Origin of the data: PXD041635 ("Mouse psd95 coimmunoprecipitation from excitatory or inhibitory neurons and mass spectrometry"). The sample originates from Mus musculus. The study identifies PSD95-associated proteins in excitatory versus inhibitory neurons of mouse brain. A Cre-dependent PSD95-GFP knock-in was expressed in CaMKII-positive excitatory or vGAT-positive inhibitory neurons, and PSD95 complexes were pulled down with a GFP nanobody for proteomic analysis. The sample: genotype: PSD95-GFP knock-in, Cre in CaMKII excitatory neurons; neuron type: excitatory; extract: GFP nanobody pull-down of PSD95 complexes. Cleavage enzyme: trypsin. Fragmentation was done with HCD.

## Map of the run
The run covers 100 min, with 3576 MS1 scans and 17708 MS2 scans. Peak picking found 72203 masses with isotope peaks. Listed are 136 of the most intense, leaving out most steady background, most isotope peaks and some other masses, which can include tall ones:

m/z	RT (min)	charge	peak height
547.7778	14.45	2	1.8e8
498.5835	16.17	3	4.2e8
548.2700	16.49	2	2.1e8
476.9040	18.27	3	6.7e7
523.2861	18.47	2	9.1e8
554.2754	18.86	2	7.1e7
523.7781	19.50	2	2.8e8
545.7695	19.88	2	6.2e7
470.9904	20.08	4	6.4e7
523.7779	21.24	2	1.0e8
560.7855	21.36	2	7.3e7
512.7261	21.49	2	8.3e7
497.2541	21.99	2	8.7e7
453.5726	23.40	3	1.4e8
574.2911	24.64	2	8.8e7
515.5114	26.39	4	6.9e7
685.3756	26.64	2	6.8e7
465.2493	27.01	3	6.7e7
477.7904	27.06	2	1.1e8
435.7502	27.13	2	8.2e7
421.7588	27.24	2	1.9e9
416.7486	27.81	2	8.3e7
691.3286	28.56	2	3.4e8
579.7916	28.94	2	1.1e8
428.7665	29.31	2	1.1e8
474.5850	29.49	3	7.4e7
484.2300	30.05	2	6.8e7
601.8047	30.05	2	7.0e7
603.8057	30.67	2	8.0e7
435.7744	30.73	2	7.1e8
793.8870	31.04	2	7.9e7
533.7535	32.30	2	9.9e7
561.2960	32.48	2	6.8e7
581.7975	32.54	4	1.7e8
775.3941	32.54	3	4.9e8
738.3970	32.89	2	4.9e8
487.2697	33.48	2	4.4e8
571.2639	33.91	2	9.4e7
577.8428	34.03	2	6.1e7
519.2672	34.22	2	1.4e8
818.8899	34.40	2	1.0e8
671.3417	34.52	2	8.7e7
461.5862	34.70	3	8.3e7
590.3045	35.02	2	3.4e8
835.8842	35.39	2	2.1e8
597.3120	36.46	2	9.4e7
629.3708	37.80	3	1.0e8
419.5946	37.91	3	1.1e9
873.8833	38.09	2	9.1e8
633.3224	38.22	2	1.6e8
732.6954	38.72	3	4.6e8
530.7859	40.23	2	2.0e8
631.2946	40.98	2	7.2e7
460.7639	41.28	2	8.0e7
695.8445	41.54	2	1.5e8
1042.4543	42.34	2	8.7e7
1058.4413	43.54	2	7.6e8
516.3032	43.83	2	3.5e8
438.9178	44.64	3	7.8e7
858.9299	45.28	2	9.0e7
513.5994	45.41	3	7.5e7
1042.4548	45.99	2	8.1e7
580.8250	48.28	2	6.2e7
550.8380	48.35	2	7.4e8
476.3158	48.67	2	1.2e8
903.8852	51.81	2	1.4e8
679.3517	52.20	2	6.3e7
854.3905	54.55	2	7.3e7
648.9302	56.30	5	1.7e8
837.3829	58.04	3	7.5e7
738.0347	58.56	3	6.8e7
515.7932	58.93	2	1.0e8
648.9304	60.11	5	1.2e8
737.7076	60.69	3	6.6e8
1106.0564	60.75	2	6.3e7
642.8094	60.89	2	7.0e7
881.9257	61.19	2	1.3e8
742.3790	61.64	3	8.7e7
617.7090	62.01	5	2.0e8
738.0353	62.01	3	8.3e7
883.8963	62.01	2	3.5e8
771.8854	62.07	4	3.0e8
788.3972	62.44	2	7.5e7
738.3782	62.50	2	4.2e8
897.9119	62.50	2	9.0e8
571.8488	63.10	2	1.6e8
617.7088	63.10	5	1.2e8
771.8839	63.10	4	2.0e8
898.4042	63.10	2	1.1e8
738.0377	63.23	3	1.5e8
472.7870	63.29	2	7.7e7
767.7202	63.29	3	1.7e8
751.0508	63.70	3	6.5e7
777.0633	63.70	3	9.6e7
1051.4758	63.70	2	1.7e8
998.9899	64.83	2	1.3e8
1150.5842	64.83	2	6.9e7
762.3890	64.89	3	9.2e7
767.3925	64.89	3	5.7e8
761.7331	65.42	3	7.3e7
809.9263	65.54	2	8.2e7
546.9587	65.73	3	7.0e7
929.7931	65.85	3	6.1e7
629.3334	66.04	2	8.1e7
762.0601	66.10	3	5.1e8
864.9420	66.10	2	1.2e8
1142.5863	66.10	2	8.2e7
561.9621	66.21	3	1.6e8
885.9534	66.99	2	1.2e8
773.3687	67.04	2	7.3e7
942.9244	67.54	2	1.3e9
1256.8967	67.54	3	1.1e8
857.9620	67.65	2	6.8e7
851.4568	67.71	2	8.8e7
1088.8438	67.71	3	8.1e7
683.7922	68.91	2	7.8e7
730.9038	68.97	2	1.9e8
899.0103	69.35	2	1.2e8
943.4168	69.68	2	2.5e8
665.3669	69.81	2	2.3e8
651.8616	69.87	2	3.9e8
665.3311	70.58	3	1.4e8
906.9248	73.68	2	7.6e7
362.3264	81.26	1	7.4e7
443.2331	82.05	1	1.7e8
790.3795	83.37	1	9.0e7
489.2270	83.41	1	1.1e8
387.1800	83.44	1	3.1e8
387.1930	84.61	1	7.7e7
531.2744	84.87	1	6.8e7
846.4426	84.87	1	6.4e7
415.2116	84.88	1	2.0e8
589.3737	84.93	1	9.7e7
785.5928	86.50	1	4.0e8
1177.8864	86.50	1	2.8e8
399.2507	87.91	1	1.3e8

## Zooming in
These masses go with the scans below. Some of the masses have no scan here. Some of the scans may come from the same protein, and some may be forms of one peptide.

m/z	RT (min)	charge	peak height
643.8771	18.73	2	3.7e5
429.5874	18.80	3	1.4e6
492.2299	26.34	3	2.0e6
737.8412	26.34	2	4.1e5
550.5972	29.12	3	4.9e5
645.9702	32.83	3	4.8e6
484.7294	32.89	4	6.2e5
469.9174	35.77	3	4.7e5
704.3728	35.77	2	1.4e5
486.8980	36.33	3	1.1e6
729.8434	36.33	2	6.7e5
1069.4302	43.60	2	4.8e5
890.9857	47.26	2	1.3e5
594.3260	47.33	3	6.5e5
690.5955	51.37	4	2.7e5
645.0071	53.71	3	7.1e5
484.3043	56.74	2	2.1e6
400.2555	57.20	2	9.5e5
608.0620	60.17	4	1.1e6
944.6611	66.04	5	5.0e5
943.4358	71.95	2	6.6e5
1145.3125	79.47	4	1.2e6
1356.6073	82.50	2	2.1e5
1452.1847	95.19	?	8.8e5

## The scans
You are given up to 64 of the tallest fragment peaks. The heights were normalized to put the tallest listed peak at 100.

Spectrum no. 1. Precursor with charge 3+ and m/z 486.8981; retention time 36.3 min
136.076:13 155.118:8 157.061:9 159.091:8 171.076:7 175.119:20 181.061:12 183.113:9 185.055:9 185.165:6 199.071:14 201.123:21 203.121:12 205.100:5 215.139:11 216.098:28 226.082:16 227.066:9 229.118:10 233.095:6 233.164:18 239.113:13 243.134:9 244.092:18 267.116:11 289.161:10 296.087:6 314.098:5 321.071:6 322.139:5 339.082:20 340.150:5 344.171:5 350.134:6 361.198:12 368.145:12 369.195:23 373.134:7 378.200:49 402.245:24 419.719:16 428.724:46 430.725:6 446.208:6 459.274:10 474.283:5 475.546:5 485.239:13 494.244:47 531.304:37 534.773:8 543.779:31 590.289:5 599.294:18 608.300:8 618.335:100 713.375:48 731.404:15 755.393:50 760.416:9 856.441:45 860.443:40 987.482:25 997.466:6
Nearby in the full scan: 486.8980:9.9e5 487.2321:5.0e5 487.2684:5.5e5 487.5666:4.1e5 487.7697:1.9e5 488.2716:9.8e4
Plausible peptides:
* NEEVMTHSGLWR, probability 99%
Peaks accounted for: 175.119 = y1; 361.198 = y2; 474.283 = y3; 531.304 = y4; 618.335 = y5; 755.393 = y6; 378.200 = y6^2; 856.441 = y7; 428.724 = y7^2; 987.482 = y8; 494.244 = y8^2; 543.779 = y9^2; 608.300 = y10^2; 244.092 = b2; 373.134 = b3; 344.171 = y2-NH3; 369.195 = y6-H2O^2; 419.719 = y7-H2O^2; 485.239 = y8-H2O^2; 534.773 = y9-H2O^2; 599.294 = y10-H2O^2; 226.082 = b2-H2O; 227.066 = b2-NH3; 216.098 = a2; 201.123 = int EV-CO; 205.100 = int MT-CO; 229.118 = int EV; 233.095 = int MT; 239.113 = int TH; 159.091 = W immonium

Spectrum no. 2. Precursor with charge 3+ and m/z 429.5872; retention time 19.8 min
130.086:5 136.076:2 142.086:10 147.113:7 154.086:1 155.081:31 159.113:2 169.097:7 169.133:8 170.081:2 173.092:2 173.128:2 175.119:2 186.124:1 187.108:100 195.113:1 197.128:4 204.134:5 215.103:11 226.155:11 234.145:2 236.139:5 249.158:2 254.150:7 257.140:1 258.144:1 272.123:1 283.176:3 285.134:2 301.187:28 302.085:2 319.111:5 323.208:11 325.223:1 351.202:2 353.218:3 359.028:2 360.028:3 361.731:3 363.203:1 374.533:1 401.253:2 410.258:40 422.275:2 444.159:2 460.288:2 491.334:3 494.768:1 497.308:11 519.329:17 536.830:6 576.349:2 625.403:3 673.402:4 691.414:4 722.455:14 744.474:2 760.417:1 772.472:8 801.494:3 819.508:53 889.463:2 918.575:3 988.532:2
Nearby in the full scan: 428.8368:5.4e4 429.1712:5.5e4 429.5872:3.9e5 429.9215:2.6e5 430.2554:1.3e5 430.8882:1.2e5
Plausible peptides:
* DVGPVPPKPVPGK, probability 99%
Peaks accounted for: 147.113 = y1; 204.134 = y2; 301.187 = y3; 497.308 = y5; 249.158 = y5^2; 625.403 = y6; 722.455 = y7; 361.731 = y7^2; 819.508 = y8; 410.258 = y8^2; 918.575 = y9; 536.830 = y11^2; 215.103 = b2; 272.123 = b3; 130.086 = y1-NH3; 186.124 = y2-H2O; 283.176 = y3-H2O; 353.218 = y7-NH3^2; 187.108 = a2; 155.081 = int GP; 169.133 = int PV-CO; 195.113 = int PP; 197.128 = int PV; 226.155 = int PK; 254.150 = int VGP; 323.208 = int PPK; 325.223 = int KPV; 351.202 = int GPVP; 422.275 = int VPPK; 519.329 = int PVPPK; 576.349 = int PKPVPG

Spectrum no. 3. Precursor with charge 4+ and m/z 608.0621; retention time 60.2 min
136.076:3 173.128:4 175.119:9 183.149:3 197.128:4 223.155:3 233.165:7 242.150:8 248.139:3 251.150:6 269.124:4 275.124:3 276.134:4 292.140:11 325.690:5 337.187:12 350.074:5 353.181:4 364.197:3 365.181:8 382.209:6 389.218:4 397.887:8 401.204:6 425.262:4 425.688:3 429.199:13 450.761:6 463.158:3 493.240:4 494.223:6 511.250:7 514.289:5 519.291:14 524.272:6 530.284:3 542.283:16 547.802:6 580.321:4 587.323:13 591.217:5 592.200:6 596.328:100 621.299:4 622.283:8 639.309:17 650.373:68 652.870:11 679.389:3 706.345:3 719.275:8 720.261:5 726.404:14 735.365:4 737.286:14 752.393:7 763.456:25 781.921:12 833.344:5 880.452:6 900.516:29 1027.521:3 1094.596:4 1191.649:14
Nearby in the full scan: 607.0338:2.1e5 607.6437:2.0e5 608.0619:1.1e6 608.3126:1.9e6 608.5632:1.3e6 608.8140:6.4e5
Plausible peptides:
* QGT(+79.97)LEQLQFIPGHHLPQHLR, probability 95%
Peaks accounted for: 175.119 = y1; 425.262 = y3; 650.373 = y5; 325.690 = y5^2; 763.456 = y6; 900.516 = y7; 450.761 = y7^2; 519.291 = y8^2; 1094.596 = y9; 547.802 = y9^2; 1191.649 = y10; 596.328 = y10^2; 397.887 = y10^3; 652.870 = y11^2; 726.404 = y12^2; 737.286 = b6; 781.921 = y13-NH3^2; 269.124 = b3-H3PO4; 350.074 = b3-NH3; 382.209 = b4-H3PO4; 463.158 = b4-NH3; 511.250 = b5-H3PO4; 591.217 = b5-H2O; 592.200 = b5-NH3; 639.309 = b6-H3PO4; 719.275 = b6-H2O; 720.261 = b6-NH3; 752.393 = b7-H3PO4; 833.344 = b7-NH3; 880.452 = b8-H3PO4; 1027.521 = b9-H3PO4; 223.155 = int HL-CO; 242.150 = int QL; 248.139 = int QF-CO; 251.150 = int HL; 275.124 = int HH; 276.134 = int QF; 292.140 = int PGH; 389.218 = int LQF; 429.199 = int PGHH; 542.283 = int PGHHL

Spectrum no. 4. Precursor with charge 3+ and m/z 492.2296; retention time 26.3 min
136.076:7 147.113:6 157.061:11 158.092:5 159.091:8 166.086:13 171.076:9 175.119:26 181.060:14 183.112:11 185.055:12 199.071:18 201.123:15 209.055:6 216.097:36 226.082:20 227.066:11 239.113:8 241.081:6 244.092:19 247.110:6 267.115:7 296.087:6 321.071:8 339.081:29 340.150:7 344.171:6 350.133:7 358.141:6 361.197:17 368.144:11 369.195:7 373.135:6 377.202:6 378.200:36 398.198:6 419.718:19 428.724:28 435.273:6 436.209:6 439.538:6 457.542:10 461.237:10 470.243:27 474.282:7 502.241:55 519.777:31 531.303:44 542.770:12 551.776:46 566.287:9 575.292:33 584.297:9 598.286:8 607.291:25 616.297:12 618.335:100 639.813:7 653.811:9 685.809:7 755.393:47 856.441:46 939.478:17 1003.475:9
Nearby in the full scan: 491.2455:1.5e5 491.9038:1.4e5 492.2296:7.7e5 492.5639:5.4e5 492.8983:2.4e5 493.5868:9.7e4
Against scan 1, the neutral mass is about 15.99 Da heavier. Shared peaks include that scan's y2, y3, y4, y5, y6, y6^2, y7 and y7^2. Moved by the same mass, divided by the ion's charge: that scan's y8 to 1003.475, y8^2 to 502.241, y9^2 to 551.776, y10^2 to 616.297.
Plausible peptides:
* NEEVM(+15.99)THSGLWR, probability 99%
Peaks accounted for: 175.119 = y1; 361.197 = y2; 474.282 = y3; 531.303 = y4; 618.335 = y5; 755.393 = y6; 378.200 = y6^2; 856.441 = y7; 428.724 = y7^2; 1003.475 = y8; 502.241 = y8^2; 551.776 = y9^2; 616.297 = y10^2; 244.092 = b2; 373.135 = b3; 158.092 = y1-NH3; 344.171 = y2-NH3; 369.195 = y6-H2O^2; 419.718 = y7-H2O^2; 939.478 = y8-CH4SO; 470.243 = y8-CH4SO^2; 519.777 = y9-CH4SO^2; 542.770 = y9-H2O^2; 584.297 = y10-CH4SO^2; 607.291 = y10-H2O^2; 226.082 = b2-H2O; 227.066 = b2-NH3; 216.097 = a2; 239.113 = int TH; 247.110 = int VM(+15.99); 159.091 = W immonium

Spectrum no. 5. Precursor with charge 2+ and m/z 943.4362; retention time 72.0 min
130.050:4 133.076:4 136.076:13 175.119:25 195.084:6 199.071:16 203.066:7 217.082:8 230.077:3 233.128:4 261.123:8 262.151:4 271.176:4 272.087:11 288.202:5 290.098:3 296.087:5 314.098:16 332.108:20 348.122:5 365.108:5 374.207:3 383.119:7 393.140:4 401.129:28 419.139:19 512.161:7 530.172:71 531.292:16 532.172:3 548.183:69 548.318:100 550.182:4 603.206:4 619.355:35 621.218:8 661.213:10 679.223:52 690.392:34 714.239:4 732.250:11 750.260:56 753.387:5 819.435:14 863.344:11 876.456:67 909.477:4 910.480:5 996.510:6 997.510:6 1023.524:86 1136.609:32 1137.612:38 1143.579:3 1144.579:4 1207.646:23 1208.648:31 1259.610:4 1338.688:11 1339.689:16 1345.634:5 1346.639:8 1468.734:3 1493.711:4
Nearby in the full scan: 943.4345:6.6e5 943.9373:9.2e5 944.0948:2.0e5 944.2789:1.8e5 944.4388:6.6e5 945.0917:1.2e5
Plausible peptides:
* (+42.01)-SSDAEM(+15.99)AIFGEAAPYLR, probability 98%
Peaks accounted for: 175.119 = y1; 288.202 = y2; 548.318 = y4; 619.355 = y5; 690.392 = y6; 819.435 = y7; 876.456 = y8; 1023.524 = y9; 1136.609 = y10; 1207.646 = y11; 130.050 = b1; 217.082 = b2; 332.108 = b3; 679.223 = b6; 750.260 = b7; 863.344 = b8; 271.176 = y2-NH3; 531.292 = y4-NH3; 199.071 = b2-H2O; 314.098 = b3-H2O; 661.213 = b6-H2O; 732.250 = b7-H2O; 203.066 = int SD; 233.128 = int PY-CO; 261.123 = int PY; 348.122 = int AEM(+15.99); 374.207 = int PYL; 136.076 = Y immonium; 1137.612 = y10 isotope; 1208.648 = y11 isotope

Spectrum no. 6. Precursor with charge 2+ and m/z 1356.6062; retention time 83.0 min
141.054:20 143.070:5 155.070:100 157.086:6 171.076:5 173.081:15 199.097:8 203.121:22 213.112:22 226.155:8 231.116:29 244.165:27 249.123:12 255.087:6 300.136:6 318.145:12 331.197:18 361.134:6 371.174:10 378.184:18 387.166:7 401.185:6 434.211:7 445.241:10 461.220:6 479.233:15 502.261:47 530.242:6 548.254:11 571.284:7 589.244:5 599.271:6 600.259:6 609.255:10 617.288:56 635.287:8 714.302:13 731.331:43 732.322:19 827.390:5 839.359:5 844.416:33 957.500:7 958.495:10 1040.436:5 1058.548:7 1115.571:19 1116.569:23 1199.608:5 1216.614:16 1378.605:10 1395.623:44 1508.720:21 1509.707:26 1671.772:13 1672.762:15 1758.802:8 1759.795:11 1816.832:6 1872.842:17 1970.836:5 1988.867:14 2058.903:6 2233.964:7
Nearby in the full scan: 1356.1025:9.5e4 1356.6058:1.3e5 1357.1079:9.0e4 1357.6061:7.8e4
Plausible peptides: unknown

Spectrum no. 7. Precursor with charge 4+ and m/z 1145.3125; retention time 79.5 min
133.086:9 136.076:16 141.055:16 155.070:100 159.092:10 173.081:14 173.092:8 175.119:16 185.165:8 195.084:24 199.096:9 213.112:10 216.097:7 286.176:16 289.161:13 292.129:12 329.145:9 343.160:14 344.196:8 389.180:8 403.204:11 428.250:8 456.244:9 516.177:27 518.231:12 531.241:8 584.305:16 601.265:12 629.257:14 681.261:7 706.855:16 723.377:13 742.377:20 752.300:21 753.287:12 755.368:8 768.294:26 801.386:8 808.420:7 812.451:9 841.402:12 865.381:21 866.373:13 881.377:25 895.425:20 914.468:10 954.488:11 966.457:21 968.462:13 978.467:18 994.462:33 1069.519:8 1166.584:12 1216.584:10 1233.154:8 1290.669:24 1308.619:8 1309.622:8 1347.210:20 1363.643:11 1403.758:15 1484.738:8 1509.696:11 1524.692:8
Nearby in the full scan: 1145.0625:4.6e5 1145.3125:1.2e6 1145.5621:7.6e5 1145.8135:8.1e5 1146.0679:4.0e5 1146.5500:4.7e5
Plausible peptides:
* VDTLYGEINFLKYLFDTELSQIQTHVSDTNVILSM(+31.99)DNNR, probability 40%
* none of these, probability 60%
Peaks accounted for: 175.119 = y1; 289.161 = y2; 403.204 = y3; 518.231 = y4; 681.261 = y5; 768.294 = y6; 881.377 = y7; 994.462 = y8; 1308.619 = y11; 428.250 = int TNVI; 136.076 = Y immonium; 1309.622 = y11 isotope

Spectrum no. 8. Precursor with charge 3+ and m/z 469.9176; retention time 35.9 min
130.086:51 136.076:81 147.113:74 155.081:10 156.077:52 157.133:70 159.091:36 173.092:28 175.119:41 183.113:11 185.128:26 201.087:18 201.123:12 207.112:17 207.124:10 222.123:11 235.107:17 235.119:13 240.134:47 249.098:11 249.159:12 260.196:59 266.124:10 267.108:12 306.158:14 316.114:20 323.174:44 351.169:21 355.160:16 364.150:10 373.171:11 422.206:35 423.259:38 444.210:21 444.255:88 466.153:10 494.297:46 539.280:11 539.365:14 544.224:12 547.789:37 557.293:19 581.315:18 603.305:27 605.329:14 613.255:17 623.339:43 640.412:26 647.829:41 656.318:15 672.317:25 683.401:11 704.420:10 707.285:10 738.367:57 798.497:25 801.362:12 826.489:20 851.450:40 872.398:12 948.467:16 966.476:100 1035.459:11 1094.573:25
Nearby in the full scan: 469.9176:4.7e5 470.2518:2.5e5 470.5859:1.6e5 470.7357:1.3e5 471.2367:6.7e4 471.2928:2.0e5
Plausible peptides:
* LAEKDLDEAYLK, probability 99%
Peaks accounted for: 147.113 = y1; 260.196 = y2; 423.259 = y3; 494.297 = y4; 623.339 = y5; 738.367 = y6; 851.450 = y7; 966.476 = y8; 1094.573 = y9; 547.789 = y9^2; 647.829 = y11^2; 185.128 = b2; 557.293 = b5; 130.086 = y1-NH3; 605.329 = y5-H2O; 948.467 = y8-H2O; 603.305 = y10-H2O^2; 539.280 = b5-H2O; 157.133 = a2; 173.092 = int AE-CO; 201.087 = int AE; 207.112 = int AY-CO; 235.107 = int AY; 316.114 = int DEA; 355.160 = int EKD-H2O; 364.150 = int EAY; 373.171 = int EKD; 444.210 = int AEKD; 136.076 = Y immonium

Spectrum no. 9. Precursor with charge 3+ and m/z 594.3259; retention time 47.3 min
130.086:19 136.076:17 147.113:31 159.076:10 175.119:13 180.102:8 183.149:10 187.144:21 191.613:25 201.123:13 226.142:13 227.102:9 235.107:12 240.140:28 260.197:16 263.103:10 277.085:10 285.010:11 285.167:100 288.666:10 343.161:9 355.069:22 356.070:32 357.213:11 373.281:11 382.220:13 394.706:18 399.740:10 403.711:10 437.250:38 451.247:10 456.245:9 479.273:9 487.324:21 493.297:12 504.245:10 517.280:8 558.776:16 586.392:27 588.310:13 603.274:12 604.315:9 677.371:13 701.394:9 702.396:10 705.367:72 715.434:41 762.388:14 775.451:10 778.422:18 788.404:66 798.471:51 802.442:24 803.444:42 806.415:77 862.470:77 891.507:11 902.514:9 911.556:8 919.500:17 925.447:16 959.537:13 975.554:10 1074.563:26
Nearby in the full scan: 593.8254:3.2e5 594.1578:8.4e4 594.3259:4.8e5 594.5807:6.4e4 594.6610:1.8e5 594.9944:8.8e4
Plausible peptides:
* RQPPPETIM(+15.99)EVNLLK, probability 99%
Peaks accounted for: 147.113 = y1; 260.197 = y2; 373.281 = y3; 187.144 = y3^2; 487.324 = y4; 586.392 = y5; 715.434 = y6; 862.470 = y7; 975.554 = y8; 285.167 = b2; 382.220 = b3; 191.613 = b3^2; 479.273 = b4; 240.140 = b4^2; 288.666 = b5^2; 705.367 = b6; 806.415 = b7; 403.711 = b7^2; 919.500 = b8; 130.086 = y1-NH3; 798.471 = y7-CH4SO; 911.556 = y8-CH4SO; 788.404 = b7-H2O; 394.706 = b7-H2O^2; 451.247 = b8-H2O^2; 677.371 = a6; 778.422 = a7; 891.507 = a8; 227.102 = int PE; 277.085 = int M(+15.99)E; 343.161 = int EVN; 456.245 = int EVNL

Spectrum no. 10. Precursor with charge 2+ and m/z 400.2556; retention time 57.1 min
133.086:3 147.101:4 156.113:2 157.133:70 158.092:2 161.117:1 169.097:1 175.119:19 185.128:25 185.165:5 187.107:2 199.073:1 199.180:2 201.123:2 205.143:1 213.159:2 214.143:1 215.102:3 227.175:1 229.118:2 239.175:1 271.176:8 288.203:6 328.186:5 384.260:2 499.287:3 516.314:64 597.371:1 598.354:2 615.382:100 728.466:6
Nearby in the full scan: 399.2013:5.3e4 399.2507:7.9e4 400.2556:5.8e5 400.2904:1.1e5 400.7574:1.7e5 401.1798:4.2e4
Plausible peptides:
* ALVDILR, probability 99%
Peaks accounted for: 175.119 = y1; 288.203 = y2; 516.314 = y4; 615.382 = y5; 728.466 = y6; 185.128 = b2; 158.092 = y1-NH3; 271.176 = y2-NH3; 384.260 = y3-NH3; 499.287 = y4-NH3; 597.371 = y5-H2O; 598.354 = y5-NH3; 157.133 = a2; 185.165 = int LV-CO; 187.107 = int VD-CO; 199.180 = int IL-CO; 201.123 = int DI-CO; 213.159 = int LV; 215.102 = int VD; 227.175 = int IL; 229.118 = int DI; 328.186 = int LVD

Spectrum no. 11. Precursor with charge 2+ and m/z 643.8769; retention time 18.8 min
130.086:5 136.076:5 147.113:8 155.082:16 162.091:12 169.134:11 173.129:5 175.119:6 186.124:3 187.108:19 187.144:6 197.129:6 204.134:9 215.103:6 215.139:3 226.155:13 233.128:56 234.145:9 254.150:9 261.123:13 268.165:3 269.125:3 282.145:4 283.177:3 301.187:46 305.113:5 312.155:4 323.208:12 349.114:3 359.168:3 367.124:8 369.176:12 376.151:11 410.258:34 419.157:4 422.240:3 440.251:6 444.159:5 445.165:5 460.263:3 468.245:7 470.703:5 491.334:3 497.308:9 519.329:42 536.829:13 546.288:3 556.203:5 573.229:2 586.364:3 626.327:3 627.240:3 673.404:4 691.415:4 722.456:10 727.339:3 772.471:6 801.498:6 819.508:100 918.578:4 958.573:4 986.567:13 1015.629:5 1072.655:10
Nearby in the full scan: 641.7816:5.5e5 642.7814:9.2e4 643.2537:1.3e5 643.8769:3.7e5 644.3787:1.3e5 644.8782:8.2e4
Same neutral mass as scan 2, in a different charge state. The peaks in common include that scan's y2, y3, y5, y7, y8, y8^2, y9 and y11^2.
Plausible peptides:
* DVGPVPPKPVPGK, probability 99%
Peaks accounted for: 147.113 = y1; 204.134 = y2; 301.187 = y3; 497.308 = y5; 722.456 = y7; 819.508 = y8; 410.258 = y8^2; 918.578 = y9; 1015.629 = y10; 1072.655 = y11; 536.829 = y11^2; 586.364 = y12^2; 215.103 = b2; 369.176 = b4; 468.245 = b5; 986.567 = b10; 130.086 = y1-NH3; 186.124 = y2-H2O; 283.177 = y3-H2O; 187.108 = a2; 440.251 = a5; 958.573 = a10; 155.082 = int GP; 169.134 = int PV-CO; 197.129 = int PV; 226.155 = int PK; 254.150 = int VGP; 323.208 = int PPK; 519.329 = int PVPPK

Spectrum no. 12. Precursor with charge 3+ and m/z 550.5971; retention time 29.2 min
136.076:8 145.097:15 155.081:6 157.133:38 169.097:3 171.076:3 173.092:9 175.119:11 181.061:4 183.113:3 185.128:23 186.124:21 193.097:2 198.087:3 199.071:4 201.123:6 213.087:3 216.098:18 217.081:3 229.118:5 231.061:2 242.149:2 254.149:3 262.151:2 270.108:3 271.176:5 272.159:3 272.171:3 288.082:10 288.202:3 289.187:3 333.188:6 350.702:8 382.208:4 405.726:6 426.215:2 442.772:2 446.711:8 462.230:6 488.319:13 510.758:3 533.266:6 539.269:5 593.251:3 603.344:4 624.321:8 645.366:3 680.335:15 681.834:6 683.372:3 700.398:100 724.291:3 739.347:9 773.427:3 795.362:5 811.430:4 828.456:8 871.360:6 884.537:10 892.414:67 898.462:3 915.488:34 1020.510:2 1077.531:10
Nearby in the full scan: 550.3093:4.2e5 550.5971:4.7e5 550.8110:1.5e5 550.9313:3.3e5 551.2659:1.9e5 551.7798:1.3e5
Plausible peptides:
* ATDN(+0.98)GLGKPDFAEASR, probability 99%
Peaks accounted for: 175.119 = y1; 262.151 = y2; 333.188 = y3; 462.230 = y4; 533.266 = y5; 680.335 = y6; 795.362 = y7; 892.414 = y8; 446.711 = y8^2; 1020.510 = y9; 510.758 = y9^2; 1077.531 = y10; 539.269 = y10^2; 624.321 = y12^2; 681.834 = y13^2; 739.347 = y14^2; 173.092 = b2; 155.081 = b2-H2O; 270.108 = b3-H2O; 145.097 = a2; 288.082 = int DN(+0.98)G

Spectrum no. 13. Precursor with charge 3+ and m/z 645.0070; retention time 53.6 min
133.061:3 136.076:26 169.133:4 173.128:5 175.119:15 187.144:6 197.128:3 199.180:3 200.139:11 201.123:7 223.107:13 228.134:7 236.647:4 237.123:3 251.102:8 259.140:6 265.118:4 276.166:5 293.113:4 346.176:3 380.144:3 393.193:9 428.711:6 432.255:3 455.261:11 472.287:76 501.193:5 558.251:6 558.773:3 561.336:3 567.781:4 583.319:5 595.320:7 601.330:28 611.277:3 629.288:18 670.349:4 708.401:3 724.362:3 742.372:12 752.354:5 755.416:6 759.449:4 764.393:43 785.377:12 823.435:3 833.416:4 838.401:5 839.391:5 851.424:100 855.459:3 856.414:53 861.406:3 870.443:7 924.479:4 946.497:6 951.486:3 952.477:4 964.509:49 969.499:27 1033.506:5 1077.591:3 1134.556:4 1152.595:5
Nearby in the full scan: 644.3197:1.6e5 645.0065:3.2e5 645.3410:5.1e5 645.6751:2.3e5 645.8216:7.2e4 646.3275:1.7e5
Plausible peptides:
* NLKGQEDAILSYEPVTR, probability 99%
Peaks accounted for: 175.119 = y1; 276.166 = y2; 472.287 = y4; 236.647 = y4^2; 601.330 = y5; 764.393 = y6; 851.424 = y7; 964.509 = y8; 1077.591 = y9; 228.134 = b2; 670.349 = b6; 785.377 = b7; 393.193 = b7^2; 856.414 = b8; 428.711 = b8^2; 969.499 = b9; 259.140 = y2-NH3; 455.261 = y4-NH3; 583.319 = y5-H2O; 833.416 = y7-H2O; 946.497 = y8-H2O; 838.401 = b8-H2O; 839.391 = b8-NH3; 951.486 = b9-H2O; 952.477 = b9-NH3; 1152.595 = b11-NH3; 200.139 = a2; 169.133 = int PV-CO; 173.128 = int LS-CO; 197.128 = int PV; 201.123 = int LS; 223.107 = int SY-CO; 251.102 = int SY; 265.118 = int YE-CO; 293.113 = int YE; 380.144 = int SYE; 136.076 = Y immonium

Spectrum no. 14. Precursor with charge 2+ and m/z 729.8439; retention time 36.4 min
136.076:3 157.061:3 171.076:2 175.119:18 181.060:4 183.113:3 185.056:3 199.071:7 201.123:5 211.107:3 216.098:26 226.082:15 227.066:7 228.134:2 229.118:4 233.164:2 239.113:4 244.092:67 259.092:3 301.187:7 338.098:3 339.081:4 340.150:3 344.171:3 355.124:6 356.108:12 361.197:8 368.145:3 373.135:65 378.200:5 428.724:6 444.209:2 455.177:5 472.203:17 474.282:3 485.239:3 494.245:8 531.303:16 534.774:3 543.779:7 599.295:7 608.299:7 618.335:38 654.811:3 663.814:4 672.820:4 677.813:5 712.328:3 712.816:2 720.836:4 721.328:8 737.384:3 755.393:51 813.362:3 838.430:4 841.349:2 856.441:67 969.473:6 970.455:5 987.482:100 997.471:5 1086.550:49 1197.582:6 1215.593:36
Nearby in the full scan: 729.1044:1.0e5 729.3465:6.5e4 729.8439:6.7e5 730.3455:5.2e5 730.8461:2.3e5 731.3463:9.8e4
The same neutral mass as scan 1, at another charge and at about the same time. Recurring here: scan 1's y6, y6^2, y7, y7^2, y8, y8^2, y9^2 and y10^2.
Plausible peptides:
* NEEVMTHSGLWR, probability 99%
Peaks accounted for: 175.119 = y1; 361.197 = y2; 474.282 = y3; 531.303 = y4; 618.335 = y5; 755.393 = y6; 378.200 = y6^2; 856.441 = y7; 428.724 = y7^2; 987.482 = y8; 494.245 = y8^2; 1086.550 = y9; 543.779 = y9^2; 1215.593 = y10; 608.299 = y10^2; 672.820 = y11^2; 244.092 = b2; 373.135 = b3; 472.203 = b4; 841.349 = b7; 344.171 = y2-NH3; 737.384 = y6-H2O; 838.430 = y7-H2O; 969.473 = y8-H2O; 970.455 = y8-NH3; 485.239 = y8-H2O^2; 534.774 = y9-H2O^2; 1197.582 = y10-H2O; 599.295 = y10-H2O^2; 663.814 = y11-H2O^2; 226.082 = b2-H2O; 227.066 = b2-NH3; 355.124 = b3-H2O; 356.108 = b3-NH3; 455.177 = b4-NH3; 216.098 = a2; 444.209 = a4; 720.836 = precursor-H2O^2; 721.328 = precursor-NH3^2; 201.123 = int EV-CO; 211.107 = int EV-H2O; 229.118 = int EV; 239.113 = int TH; 259.092 = int EE

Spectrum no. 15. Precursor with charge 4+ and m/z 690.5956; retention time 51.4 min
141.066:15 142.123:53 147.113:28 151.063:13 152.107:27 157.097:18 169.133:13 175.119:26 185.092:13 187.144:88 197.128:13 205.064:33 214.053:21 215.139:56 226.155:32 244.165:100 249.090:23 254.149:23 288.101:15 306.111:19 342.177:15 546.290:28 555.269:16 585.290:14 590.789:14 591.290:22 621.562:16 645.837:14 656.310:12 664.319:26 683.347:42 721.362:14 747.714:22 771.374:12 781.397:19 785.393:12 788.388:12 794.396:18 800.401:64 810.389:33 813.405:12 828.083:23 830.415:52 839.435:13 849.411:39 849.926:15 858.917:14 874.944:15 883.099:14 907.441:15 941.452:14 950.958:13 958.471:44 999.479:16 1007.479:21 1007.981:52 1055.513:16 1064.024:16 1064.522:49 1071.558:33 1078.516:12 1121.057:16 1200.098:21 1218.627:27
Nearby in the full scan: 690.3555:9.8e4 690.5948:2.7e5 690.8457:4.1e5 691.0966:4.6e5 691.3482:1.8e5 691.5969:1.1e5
Plausible peptides:
* LTM(+15.99)GTLLNSDRDHAFLQFHNSTPK, probability 99%
Peaks accounted for: 147.113 = y1; 244.165 = y2; 546.290 = y5; 683.347 = y6; 342.177 = y6^2; 830.415 = y7; 958.471 = y8; 1071.558 = y9; 1007.479 = y17^2; 1064.024 = y18^2; 215.139 = b2; 771.374 = b14^2; 226.155 = y2-H2O; 941.452 = y8-NH3; 1055.513 = y18-NH3^2; 197.128 = b2-H2O; 187.144 = a2; 288.101 = int TM(+15.99)G-H2O; 306.111 = int TM(+15.99)G

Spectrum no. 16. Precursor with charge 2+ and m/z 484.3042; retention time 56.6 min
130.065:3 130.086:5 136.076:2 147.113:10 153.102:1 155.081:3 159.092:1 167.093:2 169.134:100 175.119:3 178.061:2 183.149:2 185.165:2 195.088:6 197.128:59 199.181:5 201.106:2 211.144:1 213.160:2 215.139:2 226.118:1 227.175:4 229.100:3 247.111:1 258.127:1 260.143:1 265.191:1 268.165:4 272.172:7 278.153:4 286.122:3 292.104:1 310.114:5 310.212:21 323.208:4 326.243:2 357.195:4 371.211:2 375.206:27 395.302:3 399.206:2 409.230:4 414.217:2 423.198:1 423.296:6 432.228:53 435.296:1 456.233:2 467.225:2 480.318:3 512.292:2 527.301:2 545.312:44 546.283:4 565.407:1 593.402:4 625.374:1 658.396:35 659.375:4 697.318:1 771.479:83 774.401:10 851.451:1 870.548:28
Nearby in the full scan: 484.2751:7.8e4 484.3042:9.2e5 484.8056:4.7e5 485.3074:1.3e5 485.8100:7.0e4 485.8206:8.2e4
Plausible peptides: unknown

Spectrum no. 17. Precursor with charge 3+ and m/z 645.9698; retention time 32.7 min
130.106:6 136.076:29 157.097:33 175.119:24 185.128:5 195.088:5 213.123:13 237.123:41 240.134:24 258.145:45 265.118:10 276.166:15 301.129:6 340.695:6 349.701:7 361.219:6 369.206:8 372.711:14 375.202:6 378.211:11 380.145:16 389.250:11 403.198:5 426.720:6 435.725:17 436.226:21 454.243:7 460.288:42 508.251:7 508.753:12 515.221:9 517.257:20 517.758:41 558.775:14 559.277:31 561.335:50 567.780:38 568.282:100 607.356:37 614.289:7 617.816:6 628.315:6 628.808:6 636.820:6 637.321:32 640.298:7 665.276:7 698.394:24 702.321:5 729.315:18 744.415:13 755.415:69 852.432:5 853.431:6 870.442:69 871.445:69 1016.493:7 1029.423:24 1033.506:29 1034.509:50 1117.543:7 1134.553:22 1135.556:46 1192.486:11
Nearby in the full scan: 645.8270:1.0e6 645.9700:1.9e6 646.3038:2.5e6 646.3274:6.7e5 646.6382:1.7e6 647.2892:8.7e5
Plausible peptides:
* RDNEVDGQDYHFVVSR, probability 99%
Peaks accounted for: 175.119 = y1; 361.219 = y3; 460.288 = y4; 607.356 = y5; 744.415 = y6; 372.711 = y6^2; 454.243 = y7^2; 515.221 = b4; 614.289 = b5; 729.315 = b6; 1029.423 = b9; 1192.486 = b10; 665.276 = b11^2; 640.298 = precursor-NH3^3; 136.076 = Y immonium

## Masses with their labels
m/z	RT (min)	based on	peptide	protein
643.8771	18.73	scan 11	DVGPVPPKPVPGK	Dlg3
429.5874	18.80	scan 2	DVGPVPPKPVPGK	Dlg3
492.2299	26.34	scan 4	NEEVM(+15.99)THSGLWR	Cacng3 (or a close relative)
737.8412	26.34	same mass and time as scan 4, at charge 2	NEEVM(+15.99)THSGLWR	Cacng3 (or a close relative)
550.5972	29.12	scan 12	ATDN(+0.98)GLGKPDFAEASR	Kcna6
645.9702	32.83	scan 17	RDNEVDGQDYHFVVSR	Dlg3
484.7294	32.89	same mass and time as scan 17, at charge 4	RDNEVDGQDYHFVVSR	Dlg3
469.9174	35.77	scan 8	LAEKDLDEAYLK	Shisa7
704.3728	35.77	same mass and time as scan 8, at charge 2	LAEKDLDEAYLK	Shisa7
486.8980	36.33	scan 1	NEEVMTHSGLWR	Cacng3 (or a close relative)
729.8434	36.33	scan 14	NEEVMTHSGLWR	Cacng3 (or a close relative)
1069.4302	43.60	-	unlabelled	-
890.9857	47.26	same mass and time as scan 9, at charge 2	RQPPPETIM(+15.99)EVNLLK	Dlg3
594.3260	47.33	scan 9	RQPPPETIM(+15.99)EVNLLK	Dlg3
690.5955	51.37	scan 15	LTM(+15.99)GTLLNSDRDHAFLQFHNSTPK	Cacng3
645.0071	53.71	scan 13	NLKGQEDAILSYEPVTR	a variant or close relative of Dlg3
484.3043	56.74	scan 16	unlabelled	-
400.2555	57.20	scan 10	ALVDILR	Shisa7
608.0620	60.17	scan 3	QGT(+79.97)LEQLQFIPGHHLPQHLR	Shisa7
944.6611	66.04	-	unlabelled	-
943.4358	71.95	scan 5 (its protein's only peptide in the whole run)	(+42.01)-SSDAEM(+15.99)AIFGEAAPYLR	Myh13 (rests on one peptide)
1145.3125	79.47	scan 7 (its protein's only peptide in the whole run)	VDTLYGEINFLKYLFDTELSQIQTHVSDTNVILSM(+31.99)DNNR (only a guess)	Krt77 (or a close relative), a contaminant, if the peptide is right (rests on one peptide)
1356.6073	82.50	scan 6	unlabelled	-
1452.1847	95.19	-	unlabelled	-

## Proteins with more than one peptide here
- Scans 1, 4, 14 and 15: 2 peptides of Voltage-dependent calcium channel gamma-3 subunit (Cacng3, Q9JJV5). These scans cover residues 54-65 and 274-297 of its 315 residues. 1 of the peptides could also come from a close relative.
- Scans 2, 9, 11, 13 and 17: 4 peptides of Disks large homolog 3 (Dlg3, P70175) or of its close relatives.
- Scans 3, 8 and 10: 3 peptides of Protein shisa-7 (Shisa7, Q8C3Q5). These scans cover residues 228-234, 345-356 and 530-549 of its 558 residues.